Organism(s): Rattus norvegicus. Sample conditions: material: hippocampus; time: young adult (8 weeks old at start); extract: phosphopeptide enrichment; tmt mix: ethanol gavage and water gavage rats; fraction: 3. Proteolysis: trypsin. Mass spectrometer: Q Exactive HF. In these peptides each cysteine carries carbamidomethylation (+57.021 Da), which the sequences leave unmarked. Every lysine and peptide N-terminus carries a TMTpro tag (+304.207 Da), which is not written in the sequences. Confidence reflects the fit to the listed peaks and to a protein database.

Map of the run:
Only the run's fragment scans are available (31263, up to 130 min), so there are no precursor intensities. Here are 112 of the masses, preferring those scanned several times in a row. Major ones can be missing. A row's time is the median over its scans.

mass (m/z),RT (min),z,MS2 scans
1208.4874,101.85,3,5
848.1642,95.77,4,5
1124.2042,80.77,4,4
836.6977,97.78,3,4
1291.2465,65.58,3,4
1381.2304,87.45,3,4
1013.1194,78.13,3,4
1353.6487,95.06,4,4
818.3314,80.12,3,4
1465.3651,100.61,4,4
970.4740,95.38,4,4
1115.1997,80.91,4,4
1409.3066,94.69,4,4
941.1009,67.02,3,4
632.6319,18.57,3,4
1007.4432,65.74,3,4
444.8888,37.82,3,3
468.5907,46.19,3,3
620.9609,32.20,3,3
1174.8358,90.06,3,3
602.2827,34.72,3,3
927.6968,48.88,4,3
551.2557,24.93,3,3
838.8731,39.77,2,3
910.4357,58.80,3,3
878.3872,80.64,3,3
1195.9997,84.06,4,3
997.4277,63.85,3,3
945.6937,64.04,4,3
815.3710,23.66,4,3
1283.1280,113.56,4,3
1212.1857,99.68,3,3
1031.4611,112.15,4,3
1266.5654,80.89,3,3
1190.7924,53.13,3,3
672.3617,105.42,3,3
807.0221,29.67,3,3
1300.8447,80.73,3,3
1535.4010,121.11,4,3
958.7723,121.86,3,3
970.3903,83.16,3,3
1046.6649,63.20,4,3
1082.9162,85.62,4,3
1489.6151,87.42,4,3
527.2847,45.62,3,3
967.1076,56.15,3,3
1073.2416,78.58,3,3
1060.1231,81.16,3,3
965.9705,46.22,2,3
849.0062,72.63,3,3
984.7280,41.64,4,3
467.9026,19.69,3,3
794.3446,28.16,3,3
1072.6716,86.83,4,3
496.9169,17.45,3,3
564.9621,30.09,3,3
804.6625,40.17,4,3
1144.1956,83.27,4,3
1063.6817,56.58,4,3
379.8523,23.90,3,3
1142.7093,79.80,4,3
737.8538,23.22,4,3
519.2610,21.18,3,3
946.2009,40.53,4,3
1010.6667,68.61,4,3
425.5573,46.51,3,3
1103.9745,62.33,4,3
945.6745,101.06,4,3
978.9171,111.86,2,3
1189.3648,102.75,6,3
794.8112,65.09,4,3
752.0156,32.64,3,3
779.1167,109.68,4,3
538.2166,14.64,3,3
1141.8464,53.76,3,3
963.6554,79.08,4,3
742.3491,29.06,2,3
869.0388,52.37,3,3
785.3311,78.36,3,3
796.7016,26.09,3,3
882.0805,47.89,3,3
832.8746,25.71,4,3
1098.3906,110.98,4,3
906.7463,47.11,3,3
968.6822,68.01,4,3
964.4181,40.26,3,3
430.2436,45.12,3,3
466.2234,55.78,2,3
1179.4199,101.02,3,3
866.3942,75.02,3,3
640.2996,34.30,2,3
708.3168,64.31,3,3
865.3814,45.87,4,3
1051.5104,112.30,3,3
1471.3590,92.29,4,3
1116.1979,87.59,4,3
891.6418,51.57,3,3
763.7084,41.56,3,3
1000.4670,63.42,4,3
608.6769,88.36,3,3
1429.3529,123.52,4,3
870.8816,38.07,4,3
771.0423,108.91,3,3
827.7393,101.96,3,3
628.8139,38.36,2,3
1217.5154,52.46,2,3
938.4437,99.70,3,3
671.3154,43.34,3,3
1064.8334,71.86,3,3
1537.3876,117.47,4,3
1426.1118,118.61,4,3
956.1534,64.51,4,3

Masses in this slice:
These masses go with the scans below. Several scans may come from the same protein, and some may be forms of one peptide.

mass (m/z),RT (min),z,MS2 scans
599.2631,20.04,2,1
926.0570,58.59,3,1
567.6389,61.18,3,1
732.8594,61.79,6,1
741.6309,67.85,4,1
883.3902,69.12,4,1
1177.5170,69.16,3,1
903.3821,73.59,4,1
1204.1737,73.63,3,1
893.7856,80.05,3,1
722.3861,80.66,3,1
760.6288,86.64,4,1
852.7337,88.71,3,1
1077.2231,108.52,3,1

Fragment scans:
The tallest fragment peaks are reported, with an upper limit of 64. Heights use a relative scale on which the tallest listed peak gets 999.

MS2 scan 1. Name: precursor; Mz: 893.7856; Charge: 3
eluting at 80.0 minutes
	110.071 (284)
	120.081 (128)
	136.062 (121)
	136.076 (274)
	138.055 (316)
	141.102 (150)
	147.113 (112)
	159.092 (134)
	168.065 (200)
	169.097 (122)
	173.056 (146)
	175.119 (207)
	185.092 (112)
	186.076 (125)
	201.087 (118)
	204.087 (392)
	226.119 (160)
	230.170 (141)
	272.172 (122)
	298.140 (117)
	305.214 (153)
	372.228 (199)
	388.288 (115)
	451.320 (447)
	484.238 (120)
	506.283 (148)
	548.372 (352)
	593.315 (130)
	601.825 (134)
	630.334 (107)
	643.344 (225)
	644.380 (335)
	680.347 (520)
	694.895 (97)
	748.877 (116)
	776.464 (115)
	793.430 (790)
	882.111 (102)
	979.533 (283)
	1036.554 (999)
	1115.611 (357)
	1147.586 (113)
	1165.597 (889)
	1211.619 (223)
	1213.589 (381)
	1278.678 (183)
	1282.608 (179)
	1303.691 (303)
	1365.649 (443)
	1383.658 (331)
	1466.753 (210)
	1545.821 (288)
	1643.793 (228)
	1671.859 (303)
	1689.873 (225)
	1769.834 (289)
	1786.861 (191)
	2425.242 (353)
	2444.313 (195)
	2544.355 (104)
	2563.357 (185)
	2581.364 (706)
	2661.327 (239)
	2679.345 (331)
Identified fragments: 110.071: immonium H; 185.092: internal SP; 305.214: cleaved tag; 372.228: b4-H3PO4^2; 484.238: b6-H2O^2; 506.283: y4; 593.315: y5; 601.825: b9-H3PO4^2; 644.380: b3-H3PO4; 680.347: y6; 748.877: b11-H2O^2; 793.430: y7; 979.533: y9; 1036.554: y10; 1115.611: b8-H3PO4; 1147.586: y11-H2O; 1165.597: y11; 1213.589: b8; 1278.678: y12; 1282.608: b9-H2O; 1303.691: b10-H3PO4; 1383.658: b10-H2O; 1466.753: y14; 1545.821: b12-H3PO4; 1643.793: b12; 1689.873: b14-H3PO4; 1769.834: b14-H2O; 2679.345: precursor
Match: RNS(+79.97)VGSLDSTIEGSVISSPRPH (good); else RNSVGS(+79.97)LDSTIEGSVISSPRPH (speculative)
Localization is not certain.
From: IQ motif and Sec7 domain ArfGEF 2 (Iqsec2, A0A8I6GKX8)

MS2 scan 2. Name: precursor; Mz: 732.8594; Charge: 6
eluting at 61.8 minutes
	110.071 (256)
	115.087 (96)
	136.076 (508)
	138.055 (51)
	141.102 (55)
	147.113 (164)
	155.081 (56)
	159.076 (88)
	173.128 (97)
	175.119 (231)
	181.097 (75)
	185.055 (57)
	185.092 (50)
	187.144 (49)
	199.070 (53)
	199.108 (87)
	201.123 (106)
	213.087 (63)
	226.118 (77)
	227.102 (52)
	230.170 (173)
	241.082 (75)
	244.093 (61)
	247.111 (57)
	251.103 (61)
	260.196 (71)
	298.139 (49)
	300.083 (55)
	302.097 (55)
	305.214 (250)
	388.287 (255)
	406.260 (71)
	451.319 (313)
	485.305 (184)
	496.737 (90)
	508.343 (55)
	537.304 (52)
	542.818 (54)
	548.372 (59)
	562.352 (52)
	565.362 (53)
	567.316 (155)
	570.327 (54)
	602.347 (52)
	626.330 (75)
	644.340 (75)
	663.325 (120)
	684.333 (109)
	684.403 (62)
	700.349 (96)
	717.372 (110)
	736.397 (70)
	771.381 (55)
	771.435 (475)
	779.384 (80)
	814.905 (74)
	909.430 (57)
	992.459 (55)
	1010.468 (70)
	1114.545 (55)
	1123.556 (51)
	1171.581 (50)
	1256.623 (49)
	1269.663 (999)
Identified fragments: -
Match: none found

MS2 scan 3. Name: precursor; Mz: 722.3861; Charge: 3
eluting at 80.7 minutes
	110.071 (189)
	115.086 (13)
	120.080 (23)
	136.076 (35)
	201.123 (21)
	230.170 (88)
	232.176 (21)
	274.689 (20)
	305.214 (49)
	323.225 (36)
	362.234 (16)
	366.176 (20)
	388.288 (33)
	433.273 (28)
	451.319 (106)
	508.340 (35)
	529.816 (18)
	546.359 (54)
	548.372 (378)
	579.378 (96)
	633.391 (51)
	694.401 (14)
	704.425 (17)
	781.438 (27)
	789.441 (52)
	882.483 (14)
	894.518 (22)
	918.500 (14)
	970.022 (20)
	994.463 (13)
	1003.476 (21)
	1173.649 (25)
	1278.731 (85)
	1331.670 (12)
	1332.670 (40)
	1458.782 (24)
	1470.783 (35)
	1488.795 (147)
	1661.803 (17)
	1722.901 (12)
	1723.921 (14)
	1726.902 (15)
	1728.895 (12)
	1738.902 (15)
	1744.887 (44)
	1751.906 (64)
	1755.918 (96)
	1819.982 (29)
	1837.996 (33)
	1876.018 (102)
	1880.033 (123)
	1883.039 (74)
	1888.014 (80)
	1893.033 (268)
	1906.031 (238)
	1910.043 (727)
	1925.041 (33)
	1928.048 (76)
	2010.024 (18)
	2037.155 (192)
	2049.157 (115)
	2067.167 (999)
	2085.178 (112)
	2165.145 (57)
Identified fragments: 305.214: cleaved tag; 362.234: b1; 433.273: b2; 451.319: y1; 508.340: y2; 529.816: b8-H3PO4^2; 546.359: b3; 579.378: y3; 633.391: b4; 694.401: y4; 781.438: y5; 789.441: b6-H3PO4; 894.518: y6; 1173.649: b9-H3PO4; 1278.731: y9; 1488.795: b12-H3PO4; 2165.145: precursor
Match: GALSSS(+79.97)LRDLSDAGK (tentative); else GALSS(+79.97)SLRDLSDAGK (speculative)
Localization is not certain.
From: IQ motif and Sec7 domain ArfGEF 2 (Iqsec2, A0A8I6GKX8)

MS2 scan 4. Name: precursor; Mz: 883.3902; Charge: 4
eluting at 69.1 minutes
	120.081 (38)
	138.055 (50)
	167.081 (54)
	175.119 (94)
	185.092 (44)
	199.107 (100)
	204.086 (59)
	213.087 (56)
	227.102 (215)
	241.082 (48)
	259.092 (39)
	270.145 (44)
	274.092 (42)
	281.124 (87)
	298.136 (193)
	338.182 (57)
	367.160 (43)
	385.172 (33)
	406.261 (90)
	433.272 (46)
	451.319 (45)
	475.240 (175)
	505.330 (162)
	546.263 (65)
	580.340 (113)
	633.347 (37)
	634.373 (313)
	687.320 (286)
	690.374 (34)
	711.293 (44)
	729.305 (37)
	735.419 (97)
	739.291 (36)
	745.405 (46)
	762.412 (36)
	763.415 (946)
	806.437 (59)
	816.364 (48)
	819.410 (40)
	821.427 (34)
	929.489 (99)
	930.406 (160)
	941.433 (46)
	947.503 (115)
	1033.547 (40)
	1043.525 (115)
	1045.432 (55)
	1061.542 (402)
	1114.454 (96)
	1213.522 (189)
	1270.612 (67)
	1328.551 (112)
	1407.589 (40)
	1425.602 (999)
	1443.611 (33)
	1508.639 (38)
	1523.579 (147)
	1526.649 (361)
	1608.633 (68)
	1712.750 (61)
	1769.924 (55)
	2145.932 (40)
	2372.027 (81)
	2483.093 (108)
Identified fragments: 167.081: internal PS-H2O; 175.119: y1; 185.092: internal PS; 199.107: internal TP; 213.087: internal PD; 227.102: internal EP; 241.082: internal EE-H2O; 259.092: internal EE; 338.182: y2; 385.172: internal PEAS; 406.261: b1; 475.240: y3; 505.330: b2; 634.373: b3; 687.320: y5; 735.419: a4; 745.405: b4-H2O; 763.415: b4; 816.364: y6; 929.489: b6-H2O; 930.406: y7; 947.503: b6; 1033.547: a7; 1043.525: b7-H2O; 1045.432: y8; 1061.542: b7; 1114.454: y9-H3PO4; 1213.522: y10-H3PO4; 1270.612: b9-NH3; 1328.551: y11-H3PO4; 1425.602: y12-H3PO4; 1523.579: y12; 1526.649: y13-H3PO4; 1712.750: y15-H3PO4; 2145.932: y20-H3PO4; 2372.027: y22-H3PO4
Match: TVEEPSNPEASSSTSVTPDVS(+79.97)DNEPDHYR (firm)
From: Phosphatidylinositol 3,4,5-trisphosphate 3-phosphatase and dual-specificity protein phosphatase PTEN (Pten, O54857)

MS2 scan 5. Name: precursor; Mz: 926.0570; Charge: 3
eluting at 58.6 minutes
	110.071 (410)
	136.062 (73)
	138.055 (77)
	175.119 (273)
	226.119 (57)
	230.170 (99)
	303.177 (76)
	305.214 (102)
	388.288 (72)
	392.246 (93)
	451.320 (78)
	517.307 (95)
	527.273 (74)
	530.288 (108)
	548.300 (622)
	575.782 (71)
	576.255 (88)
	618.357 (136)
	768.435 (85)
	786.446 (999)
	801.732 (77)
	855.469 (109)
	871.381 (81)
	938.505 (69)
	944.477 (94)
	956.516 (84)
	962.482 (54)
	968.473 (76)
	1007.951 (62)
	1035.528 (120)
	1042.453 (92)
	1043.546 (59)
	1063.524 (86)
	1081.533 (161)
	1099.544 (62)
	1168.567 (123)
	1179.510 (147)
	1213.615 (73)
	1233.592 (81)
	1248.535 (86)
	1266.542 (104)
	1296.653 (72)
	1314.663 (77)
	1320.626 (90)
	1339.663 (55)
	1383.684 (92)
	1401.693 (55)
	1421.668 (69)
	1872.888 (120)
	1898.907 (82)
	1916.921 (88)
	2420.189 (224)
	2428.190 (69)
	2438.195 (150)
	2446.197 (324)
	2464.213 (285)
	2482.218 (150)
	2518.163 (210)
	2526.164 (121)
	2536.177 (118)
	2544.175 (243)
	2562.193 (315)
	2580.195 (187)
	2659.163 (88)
Identified fragments: 110.071: immonium H; 175.119: y1; 226.119: internal PGA; 303.177: y2; 305.214: cleaved tag; 392.246: b1; 517.307: y4; 548.300: b3-H3PO4; 618.357: y5; 768.435: y7-H2O; 786.446: y7; 855.469: y8-H3PO4; 871.381: b6; 944.477: b9-H3PO4; 956.516: y9-H3PO4; 1042.453: b9; 1043.546: y10-H3PO4; 1081.533: b10-H3PO4; 1168.567: b11-H3PO4; 1179.510: b10; 1248.535: b11-H2O; 1266.542: b11
Match: SSS(+79.97)PGAGGGHST(+79.97)STSTS(+79.97)PATTLQR (fair); else SSS(+79.97)PGAGGGHSTSTS(+79.97)TS(+79.97)PATTLQR (speculative)
Localization is not certain.
From: IQ motif and Sec7 domain ArfGEF 2 (Iqsec2, A0A8I6GKX8)

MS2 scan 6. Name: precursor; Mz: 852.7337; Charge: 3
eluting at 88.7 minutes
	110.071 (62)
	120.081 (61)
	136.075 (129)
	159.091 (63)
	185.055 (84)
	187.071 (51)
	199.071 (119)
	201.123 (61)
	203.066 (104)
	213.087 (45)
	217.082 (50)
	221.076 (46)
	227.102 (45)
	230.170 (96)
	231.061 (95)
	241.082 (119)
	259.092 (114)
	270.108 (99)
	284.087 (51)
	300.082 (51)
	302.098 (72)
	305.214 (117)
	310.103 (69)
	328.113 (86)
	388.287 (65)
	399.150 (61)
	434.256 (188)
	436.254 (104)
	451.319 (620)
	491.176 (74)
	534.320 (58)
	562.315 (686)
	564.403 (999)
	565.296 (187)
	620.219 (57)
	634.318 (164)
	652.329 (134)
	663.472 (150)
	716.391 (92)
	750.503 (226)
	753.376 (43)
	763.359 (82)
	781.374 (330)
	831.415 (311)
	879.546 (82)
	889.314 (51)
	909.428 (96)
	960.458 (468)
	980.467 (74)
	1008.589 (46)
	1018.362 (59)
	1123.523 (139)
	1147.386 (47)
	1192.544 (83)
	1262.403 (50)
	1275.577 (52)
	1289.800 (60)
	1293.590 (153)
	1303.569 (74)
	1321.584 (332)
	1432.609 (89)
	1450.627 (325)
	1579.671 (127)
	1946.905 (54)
Identified fragments: 136.075: immonium Y; 199.071: internal ES-H2O; 217.082: internal ES; 241.082: internal EE-H2O; 259.092: internal EE; 270.108: internal PGD; 284.087: internal GDE-H2O; 302.098: internal GDE; 305.214: cleaved tag; 399.150: internal PGDE; 434.256: b1; 451.319: y1; 534.320: a2; 562.315: b2; 564.403: y2; 663.472: y3; 716.391: b4; 750.503: y4; 831.415: b5; 879.546: y5; 960.458: b6; 1008.589: y6; 1123.523: b7; 1192.544: b8-H3PO4; 1321.584: b9-H3PO4; 1450.627: b10-H3PO4; 1579.671: b11-H3PO4
Match: EQPGDEYS(+79.97)EEEESVLK (firm)
From: non-specific serine/threonine protein kinase (Nek1, D3ZB99)

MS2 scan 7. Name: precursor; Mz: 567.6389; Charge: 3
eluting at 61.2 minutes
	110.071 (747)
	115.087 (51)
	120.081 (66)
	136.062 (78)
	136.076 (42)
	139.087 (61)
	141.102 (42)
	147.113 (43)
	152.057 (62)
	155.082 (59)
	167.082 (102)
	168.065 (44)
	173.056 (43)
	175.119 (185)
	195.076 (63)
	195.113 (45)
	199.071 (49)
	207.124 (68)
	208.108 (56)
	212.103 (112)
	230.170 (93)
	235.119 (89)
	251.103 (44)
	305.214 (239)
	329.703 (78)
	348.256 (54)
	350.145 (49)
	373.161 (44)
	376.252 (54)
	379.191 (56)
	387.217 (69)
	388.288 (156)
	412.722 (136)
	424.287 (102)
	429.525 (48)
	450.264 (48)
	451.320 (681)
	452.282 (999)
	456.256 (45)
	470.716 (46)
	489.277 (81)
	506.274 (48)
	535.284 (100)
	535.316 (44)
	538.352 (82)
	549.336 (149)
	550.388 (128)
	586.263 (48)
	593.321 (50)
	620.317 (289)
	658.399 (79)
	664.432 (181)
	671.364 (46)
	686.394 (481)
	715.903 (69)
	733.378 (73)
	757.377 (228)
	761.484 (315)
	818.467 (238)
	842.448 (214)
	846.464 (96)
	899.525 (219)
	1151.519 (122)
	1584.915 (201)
Identified fragments: 110.071: immonium H; 120.081: immonium F; 207.124: internal PH-CO; 212.103: internal PN; 235.119: internal PH; 305.214: cleaved tag; 387.217: b4^2; 424.287: a1; 451.320: y1; 452.282: b1; 470.716: b5^2; 549.336: b2; 550.388: y2; 658.399: a3; 664.432: y3; 686.394: b3; 761.484: y4; 842.448: b5-H3PO4; 1151.519: b7
Match: FPHSS(+79.97)PNVK (good)
From: Diacylglycerol kinase beta (Dgkb, P49621)

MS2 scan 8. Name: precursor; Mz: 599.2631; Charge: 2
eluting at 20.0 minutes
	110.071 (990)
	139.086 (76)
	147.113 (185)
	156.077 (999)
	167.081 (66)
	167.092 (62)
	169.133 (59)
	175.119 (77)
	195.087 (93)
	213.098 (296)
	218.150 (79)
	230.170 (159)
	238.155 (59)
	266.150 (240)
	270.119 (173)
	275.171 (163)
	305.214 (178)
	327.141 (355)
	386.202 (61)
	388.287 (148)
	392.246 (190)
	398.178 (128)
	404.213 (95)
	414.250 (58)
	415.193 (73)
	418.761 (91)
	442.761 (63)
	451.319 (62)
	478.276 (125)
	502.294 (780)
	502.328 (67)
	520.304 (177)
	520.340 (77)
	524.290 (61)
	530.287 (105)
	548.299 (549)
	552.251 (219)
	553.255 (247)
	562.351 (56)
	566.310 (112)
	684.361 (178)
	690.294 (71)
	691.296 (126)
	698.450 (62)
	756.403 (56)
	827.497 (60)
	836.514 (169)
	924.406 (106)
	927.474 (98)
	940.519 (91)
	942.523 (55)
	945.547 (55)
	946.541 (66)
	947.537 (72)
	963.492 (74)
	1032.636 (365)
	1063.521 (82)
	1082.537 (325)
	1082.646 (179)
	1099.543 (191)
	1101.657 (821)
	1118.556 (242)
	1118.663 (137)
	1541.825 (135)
Identified fragments: 110.071: immonium H; 156.077: y1; 195.087: y2-H2O; 213.098: y2; 270.119: y3; 305.214: cleaved tag; 327.141: y4; 392.246: b1; 398.178: y5; 548.299: b3-H3PO4; 552.251: y7
Match: SSS(+79.97)PGAGGGH (fair); else SS(+79.97)SPGAGGGH (speculative)
Localization is not certain.
From: IQ motif and Sec7 domain ArfGEF 2 (Iqsec2, A0A8I6GKX8)

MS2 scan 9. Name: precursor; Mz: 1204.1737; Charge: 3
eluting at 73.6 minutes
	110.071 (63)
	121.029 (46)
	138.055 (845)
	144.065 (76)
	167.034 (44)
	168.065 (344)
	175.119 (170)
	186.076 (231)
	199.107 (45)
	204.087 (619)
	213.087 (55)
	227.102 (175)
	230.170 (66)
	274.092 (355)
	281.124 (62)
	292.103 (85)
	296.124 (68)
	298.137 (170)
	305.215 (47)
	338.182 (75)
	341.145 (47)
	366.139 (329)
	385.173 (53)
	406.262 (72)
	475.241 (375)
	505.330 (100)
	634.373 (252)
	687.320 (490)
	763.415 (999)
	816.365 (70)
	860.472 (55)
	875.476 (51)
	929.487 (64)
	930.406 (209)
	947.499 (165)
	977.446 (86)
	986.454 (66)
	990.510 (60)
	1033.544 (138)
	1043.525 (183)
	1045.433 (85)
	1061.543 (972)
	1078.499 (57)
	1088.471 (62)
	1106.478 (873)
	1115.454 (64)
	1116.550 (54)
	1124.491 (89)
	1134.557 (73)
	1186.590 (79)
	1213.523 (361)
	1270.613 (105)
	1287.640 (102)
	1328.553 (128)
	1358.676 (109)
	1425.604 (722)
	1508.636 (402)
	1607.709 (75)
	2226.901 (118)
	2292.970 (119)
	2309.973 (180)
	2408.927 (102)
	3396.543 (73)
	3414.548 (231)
Identified fragments: 110.071: immonium H; 175.119: y1; 199.107: internal EP-CO; 213.087: internal PD; 227.102: internal EP; 298.137: internal PEA; 305.215: cleaved tag; 338.182: y2; 341.145: internal NPE; 385.173: internal PEAS; 406.262: b1; 475.241: y3; 505.330: b2; 634.373: b3; 687.320: y5; 763.415: b4; 816.365: y6; 860.472: b5; 929.487: b6-H2O; 930.406: y7; 947.499: b6; 1033.544: a7; 1043.525: b7-H2O; 1045.433: y8; 1061.543: b7; 1213.523: y10-H3PO4; 1270.613: b9-NH3; 1287.640: b9; 1328.553: y11-H3PO4; 1358.676: b10; 1425.604: y12-H3PO4
Match: TVEEPSNPEASSSTSVT(+79.97)PDVS(+79.97)DNEPDHYR (speculative); else TVEEPSNPEASSSTS(+79.97)VTPDVS(+79.97)DNEPDHYR (speculative); else TVEEPSNPEASS(+79.97)STSVTPDVS(+79.97)DNEPDHYR (speculative); else TVEEPSNPEAS(+79.97)SSTSVTPDVS(+79.97)DNEPDHYR (speculative)
Localization is not certain.
From: Phosphatidylinositol 3,4,5-trisphosphate 3-phosphatase and dual-specificity protein phosphatase PTEN (Pten, O54857), if the peptide is right

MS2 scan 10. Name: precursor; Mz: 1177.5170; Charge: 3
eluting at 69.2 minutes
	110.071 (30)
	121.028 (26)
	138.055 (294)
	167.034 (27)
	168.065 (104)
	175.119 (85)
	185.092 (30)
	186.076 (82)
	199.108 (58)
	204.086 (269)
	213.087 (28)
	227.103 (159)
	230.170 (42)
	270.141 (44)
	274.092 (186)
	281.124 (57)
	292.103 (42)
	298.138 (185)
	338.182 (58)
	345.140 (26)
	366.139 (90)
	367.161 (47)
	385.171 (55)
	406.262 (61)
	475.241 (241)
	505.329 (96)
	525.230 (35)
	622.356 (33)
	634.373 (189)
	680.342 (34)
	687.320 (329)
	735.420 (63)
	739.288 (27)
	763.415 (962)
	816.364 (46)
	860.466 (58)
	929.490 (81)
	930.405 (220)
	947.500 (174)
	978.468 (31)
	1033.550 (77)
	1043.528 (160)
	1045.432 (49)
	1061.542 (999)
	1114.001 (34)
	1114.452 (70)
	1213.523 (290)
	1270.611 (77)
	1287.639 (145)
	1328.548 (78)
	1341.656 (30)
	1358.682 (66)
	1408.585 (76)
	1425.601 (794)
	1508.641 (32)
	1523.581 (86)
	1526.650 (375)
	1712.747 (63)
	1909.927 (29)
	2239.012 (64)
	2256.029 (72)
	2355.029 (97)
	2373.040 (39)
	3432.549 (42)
The same neutral mass as scan 4, in a different charge state and at about the same time. Recurring here: scan 4's y1, y2, y3, y5, y6, y7, y8 and y12.
Identified fragments: 110.071: immonium H; 175.119: y1; 185.092: internal PS; 199.108: internal TP; 213.087: internal PD; 227.103: internal EP; 298.138: internal PEA; 338.182: y2; 385.171: internal PEAS; 406.262: b1; 475.241: y3; 505.329: b2; 525.230: internal PSNPE; 634.373: b3; 687.320: y5; 735.420: a4; 763.415: b4; 816.364: y6; 860.466: b5; 929.490: b6-H2O; 930.405: y7; 947.500: b6; 1033.550: a7; 1043.528: b7-H2O; 1045.432: y8; 1061.542: b7; 1114.452: y9-H3PO4; 1213.523: y10-H3PO4; 1270.611: b9-NH3; 1287.639: b9; 1328.548: y11-H3PO4; 1341.656: b10-NH3; 1358.682: b10; 1425.601: y12-H3PO4; 1523.581: y12; 1526.650: y13-H3PO4; 1712.747: y15-H3PO4
Match: TVEEPSNPEASSSTSVTPDVS(+79.97)DNEPDHYR (firm)
From: Phosphatidylinositol 3,4,5-trisphosphate 3-phosphatase and dual-specificity protein phosphatase PTEN (Pten, O54857)

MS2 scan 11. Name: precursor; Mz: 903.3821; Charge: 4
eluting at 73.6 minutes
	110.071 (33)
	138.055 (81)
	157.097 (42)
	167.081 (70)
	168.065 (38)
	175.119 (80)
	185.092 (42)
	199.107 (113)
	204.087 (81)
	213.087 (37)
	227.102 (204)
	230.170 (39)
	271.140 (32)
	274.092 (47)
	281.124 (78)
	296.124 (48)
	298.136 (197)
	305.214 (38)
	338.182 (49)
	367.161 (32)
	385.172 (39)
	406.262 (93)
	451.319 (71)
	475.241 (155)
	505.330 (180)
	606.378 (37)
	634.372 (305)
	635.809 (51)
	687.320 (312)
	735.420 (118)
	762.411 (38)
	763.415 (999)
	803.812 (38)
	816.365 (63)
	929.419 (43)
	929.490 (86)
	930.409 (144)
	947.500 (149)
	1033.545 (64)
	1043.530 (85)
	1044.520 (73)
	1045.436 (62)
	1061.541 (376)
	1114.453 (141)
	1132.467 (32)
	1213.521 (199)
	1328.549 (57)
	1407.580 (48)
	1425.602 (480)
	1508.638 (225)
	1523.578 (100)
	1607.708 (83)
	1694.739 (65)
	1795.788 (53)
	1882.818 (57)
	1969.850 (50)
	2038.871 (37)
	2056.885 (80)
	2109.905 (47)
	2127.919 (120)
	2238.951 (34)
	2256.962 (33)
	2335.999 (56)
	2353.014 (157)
Against scan 4, this peptide measures about 79.97 Da heavier. Recurring here: scan 4's y1, y2, y3, y5, y6, y7, y8 and y12.
Identified fragments: 110.071: immonium H; 157.097: internal PS-CO; 167.081: internal PS-H2O; 175.119: y1; 185.092: internal PS; 199.107: internal EP-CO; 213.087: internal PD; 227.102: internal EP; 305.214: cleaved tag; 338.182: y2; 385.172: internal PEAS; 406.262: b1; 475.241: y3; 505.330: b2; 606.378: a3; 634.372: b3; 687.320: y5; 735.420: a4; 763.415: b4; 803.812: y13-H3PO4^2; 816.365: y6; 929.490: b6-H2O; 930.409: y7; 947.500: b6; 1033.545: a7; 1043.530: b7-H2O; 1044.520: b7-NH3; 1045.436: y8; 1061.541: b7; 1114.453: y9-H3PO4; 1213.521: y10-H3PO4; 1328.549: y11-H3PO4; 1425.602: y12-H3PO4; 1523.578: y12
Match: TVEEPSNPEASSSTSVT(+79.97)PDVS(+79.97)DNEPDHYR (good)
From: Phosphatidylinositol 3,4,5-trisphosphate 3-phosphatase and dual-specificity protein phosphatase PTEN (Pten, O54857)

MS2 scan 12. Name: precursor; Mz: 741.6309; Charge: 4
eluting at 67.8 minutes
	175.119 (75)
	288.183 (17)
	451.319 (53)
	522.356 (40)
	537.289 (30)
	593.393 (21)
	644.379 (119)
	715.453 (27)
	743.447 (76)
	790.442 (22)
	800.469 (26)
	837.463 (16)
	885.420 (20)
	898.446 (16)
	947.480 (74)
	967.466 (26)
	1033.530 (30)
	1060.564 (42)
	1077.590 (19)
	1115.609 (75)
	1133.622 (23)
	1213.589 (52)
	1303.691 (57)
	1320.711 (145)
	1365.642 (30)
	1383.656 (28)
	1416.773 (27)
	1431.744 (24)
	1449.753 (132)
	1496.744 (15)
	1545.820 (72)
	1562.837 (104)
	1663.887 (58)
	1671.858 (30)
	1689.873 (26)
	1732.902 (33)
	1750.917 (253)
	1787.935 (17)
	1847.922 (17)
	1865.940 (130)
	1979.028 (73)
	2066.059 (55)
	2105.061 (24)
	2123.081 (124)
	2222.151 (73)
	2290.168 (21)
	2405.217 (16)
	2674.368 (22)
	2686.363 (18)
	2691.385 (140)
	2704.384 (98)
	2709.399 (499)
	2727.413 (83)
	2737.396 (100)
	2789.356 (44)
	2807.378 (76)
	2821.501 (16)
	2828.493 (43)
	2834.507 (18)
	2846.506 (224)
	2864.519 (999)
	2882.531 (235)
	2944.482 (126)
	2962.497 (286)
Compared with scan 1, the neutral mass is about 284.16 Da heavier. Shared peaks include that scan's b8. Moved by the same mass: scan 1's y4 to 790.442 (y6 here), y7 to 1077.590 (y9 here), y10 to 1320.711 (y12 here), y11 to 1449.753 (y13 here), y12 to 1562.837 (y14 here).
Identified fragments: 175.119: y1; 288.183: b2^2; 537.289: y4; 644.379: b3-H3PO4; 743.447: b4-H3PO4; 790.442: y6; 800.469: b5-H3PO4; 885.420: b14-H2O^2; 898.446: b5; 947.480: y8-NH3; 967.466: b6-H2O; 1033.530: y19^2; 1060.564: y9-NH3; 1077.590: y9; 1115.609: b8-H3PO4; 1213.589: b8; 1303.691: b10-H3PO4; 1320.711: y12; 1383.656: b10-H2O; 1416.773: b11-H3PO4; 1431.744: y13-H2O; 1449.753: y13; 1496.744: b11-H2O; 1545.820: b12-H3PO4; 1562.837: y14; 1663.887: y15; 1689.873: b14-H3PO4; 1732.902: y16-H2O; 1750.917: y16; 1847.922: y17-H2O; 1865.940: y17; 1979.028: y18; 2066.059: y19; 2105.061: y20-H2O; 2123.081: y20; 2222.151: y21; 2405.217: y23-H3PO4
Match: RNS(+79.97)VGSLDSTIEGSVISSPRPHQR (firm)
From: IQ motif and Sec7 domain ArfGEF 2 (Iqsec2, A0A8I6GKX8)

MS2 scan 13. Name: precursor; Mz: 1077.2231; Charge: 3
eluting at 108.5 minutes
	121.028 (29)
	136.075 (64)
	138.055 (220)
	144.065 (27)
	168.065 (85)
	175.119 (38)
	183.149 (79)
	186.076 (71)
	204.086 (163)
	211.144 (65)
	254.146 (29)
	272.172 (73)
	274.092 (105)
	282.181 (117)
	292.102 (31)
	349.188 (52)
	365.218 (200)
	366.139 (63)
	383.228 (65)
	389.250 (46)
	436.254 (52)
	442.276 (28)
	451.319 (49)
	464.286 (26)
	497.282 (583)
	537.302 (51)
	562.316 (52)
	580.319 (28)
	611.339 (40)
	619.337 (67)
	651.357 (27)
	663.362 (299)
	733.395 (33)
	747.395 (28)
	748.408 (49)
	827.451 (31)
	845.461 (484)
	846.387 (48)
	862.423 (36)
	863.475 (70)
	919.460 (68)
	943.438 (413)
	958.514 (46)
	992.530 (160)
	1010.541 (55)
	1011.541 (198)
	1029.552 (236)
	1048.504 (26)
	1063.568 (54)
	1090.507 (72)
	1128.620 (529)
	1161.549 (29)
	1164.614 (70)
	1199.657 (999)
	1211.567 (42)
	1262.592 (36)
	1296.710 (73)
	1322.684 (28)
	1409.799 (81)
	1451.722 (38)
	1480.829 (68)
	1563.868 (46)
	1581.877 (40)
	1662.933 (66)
Identified fragments: 175.119: y1; 183.149: internal PI-CO; 211.144: internal PI; 282.181: internal API; 383.228: internal PIAT; 497.282: y4; 537.302: internal PPTAVA; 562.316: b2; 580.319: y5-H3PO4; 611.339: internal PIATVE; 651.357: y6-H3PO4; 663.362: b3; 748.408: y7-H3PO4; 845.461: y8-H3PO4; 846.387: y7; 943.438: y8; 958.514: b6; 992.530: y9-H3PO4; 1011.541: b7-H2O; 1029.552: b7; 1063.568: y10-H3PO4; 1090.507: y9; 1128.620: b8; 1161.549: y10; 1164.614: y11-H3PO4; 1199.657: b9; 1262.592: y11; 1296.710: b10; 1322.684: y13-H3PO4; 1409.799: b11; 1451.722: y14-H3PO4; 1480.829: b12; 1563.868: b13-H2O; 1581.877: b13; 1662.933: b14-H2O
Match: QETPPTAVAPIATVESATAFPPAT(+79.97)PPQR (firm)
From: Sprouty-related, EVH1 domain containing 3 (Spred3, A0ABK0LXY1)

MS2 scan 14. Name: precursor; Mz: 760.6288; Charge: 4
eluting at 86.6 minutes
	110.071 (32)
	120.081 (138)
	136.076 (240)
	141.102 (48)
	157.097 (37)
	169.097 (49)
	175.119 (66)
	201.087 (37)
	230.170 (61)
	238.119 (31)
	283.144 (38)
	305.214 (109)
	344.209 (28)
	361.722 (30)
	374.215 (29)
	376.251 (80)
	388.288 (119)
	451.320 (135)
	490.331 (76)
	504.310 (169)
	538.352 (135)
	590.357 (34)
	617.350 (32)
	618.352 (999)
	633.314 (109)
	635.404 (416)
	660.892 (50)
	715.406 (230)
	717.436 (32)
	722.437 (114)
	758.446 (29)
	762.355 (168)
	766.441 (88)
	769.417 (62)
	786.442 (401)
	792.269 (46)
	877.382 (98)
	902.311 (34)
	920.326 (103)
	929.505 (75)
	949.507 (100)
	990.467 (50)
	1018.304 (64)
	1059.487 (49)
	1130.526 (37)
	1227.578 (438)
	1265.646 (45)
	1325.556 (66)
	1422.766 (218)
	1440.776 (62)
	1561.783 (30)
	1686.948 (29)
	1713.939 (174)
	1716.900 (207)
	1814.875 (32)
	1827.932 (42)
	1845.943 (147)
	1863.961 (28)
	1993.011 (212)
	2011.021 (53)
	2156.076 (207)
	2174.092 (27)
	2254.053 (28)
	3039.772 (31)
Identified fragments: 120.081: immonium F; 136.076: immonium Y; 141.102: internal PA-CO; 169.097: internal PA; 175.119: y1; 305.214: cleaved tag; 374.215: y4; 376.251: b1; 490.331: internal GK; 504.310: b2; 590.357: a3; 618.352: b3; 633.314: y7; 715.406: b4; 758.446: a5; 762.355: y8; 766.441: internal FEGK; 769.417: b5-NH3; 786.442: b5; 877.382: y9; 949.507: b6; 990.467: y10; 1059.487: y11-H3PO4; 1130.526: y12-H3PO4; 1227.578: y13-H3PO4; 1325.556: y13; 1716.900: y15-H3PO4; 1814.875: y15; 1845.943: y16-H3PO4; 1993.011: y17-H3PO4; 2156.076: y18-H3PO4; 2254.053: y18
Match: AQNPAYFEGKPAS(+79.97)LDEGAMAGAR (firm)
From: IQ motif and Sec7 domain ArfGEF 2 (Iqsec2, A0A8I6GKX8)

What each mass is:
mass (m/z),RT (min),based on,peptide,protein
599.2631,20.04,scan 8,SSS(+79.97)PGAGGGH (site uncertain),Iqsec2
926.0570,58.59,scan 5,SSS(+79.97)PGAGGGHST(+79.97)STSTS(+79.97)PATTLQR (site uncertain),Iqsec2
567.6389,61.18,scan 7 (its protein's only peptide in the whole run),FPHSS(+79.97)PNVK,Dgkb (rests on one peptide)
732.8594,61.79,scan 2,unlabelled,-
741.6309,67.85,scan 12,RNS(+79.97)VGSLDSTIEGSVISSPRPHQR,Iqsec2
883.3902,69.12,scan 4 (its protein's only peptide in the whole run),TVEEPSNPEASSSTSVTPDVS(+79.97)DNEPDHYR,Pten (rests on one peptide)
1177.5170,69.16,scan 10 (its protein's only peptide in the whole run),TVEEPSNPEASSSTSVTPDVS(+79.97)DNEPDHYR,Pten (rests on one peptide)
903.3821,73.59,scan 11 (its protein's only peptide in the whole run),TVEEPSNPEASSSTSVT(+79.97)PDVS(+79.97)DNEPDHYR,Pten (rests on one peptide)
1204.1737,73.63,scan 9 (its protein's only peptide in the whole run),TVEEPSNPEASSSTSVT(+79.97)PDVS(+79.97)DNEPDHYR (only a guess),"Pten, if the peptide is right (rests on one peptide)"
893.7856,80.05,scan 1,RNS(+79.97)VGSLDSTIEGSVISSPRPH (site uncertain),Iqsec2
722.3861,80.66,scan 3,GALSSS(+79.97)LRDLSDAGK (site uncertain),Iqsec2
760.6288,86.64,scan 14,AQNPAYFEGKPAS(+79.97)LDEGAMAGAR,Iqsec2
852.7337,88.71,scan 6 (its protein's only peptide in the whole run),EQPGDEYS(+79.97)EEEESVLK,Nek1 (rests on one peptide)
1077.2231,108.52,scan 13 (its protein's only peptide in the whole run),QETPPTAVAPIATVESATAFPPAT(+79.97)PPQR,Spred3 (rests on one peptide)

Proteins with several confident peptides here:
- Scans 1, 3, 5, 8, 12 and 14: 6 peptides of IQ motif and Sec7 domain ArfGEF 2 (Iqsec2, A0A8I6GKX8). These scans cover residues 212-235, 400-422, 1138-1152 and 1156-1179 of its 1488 residues.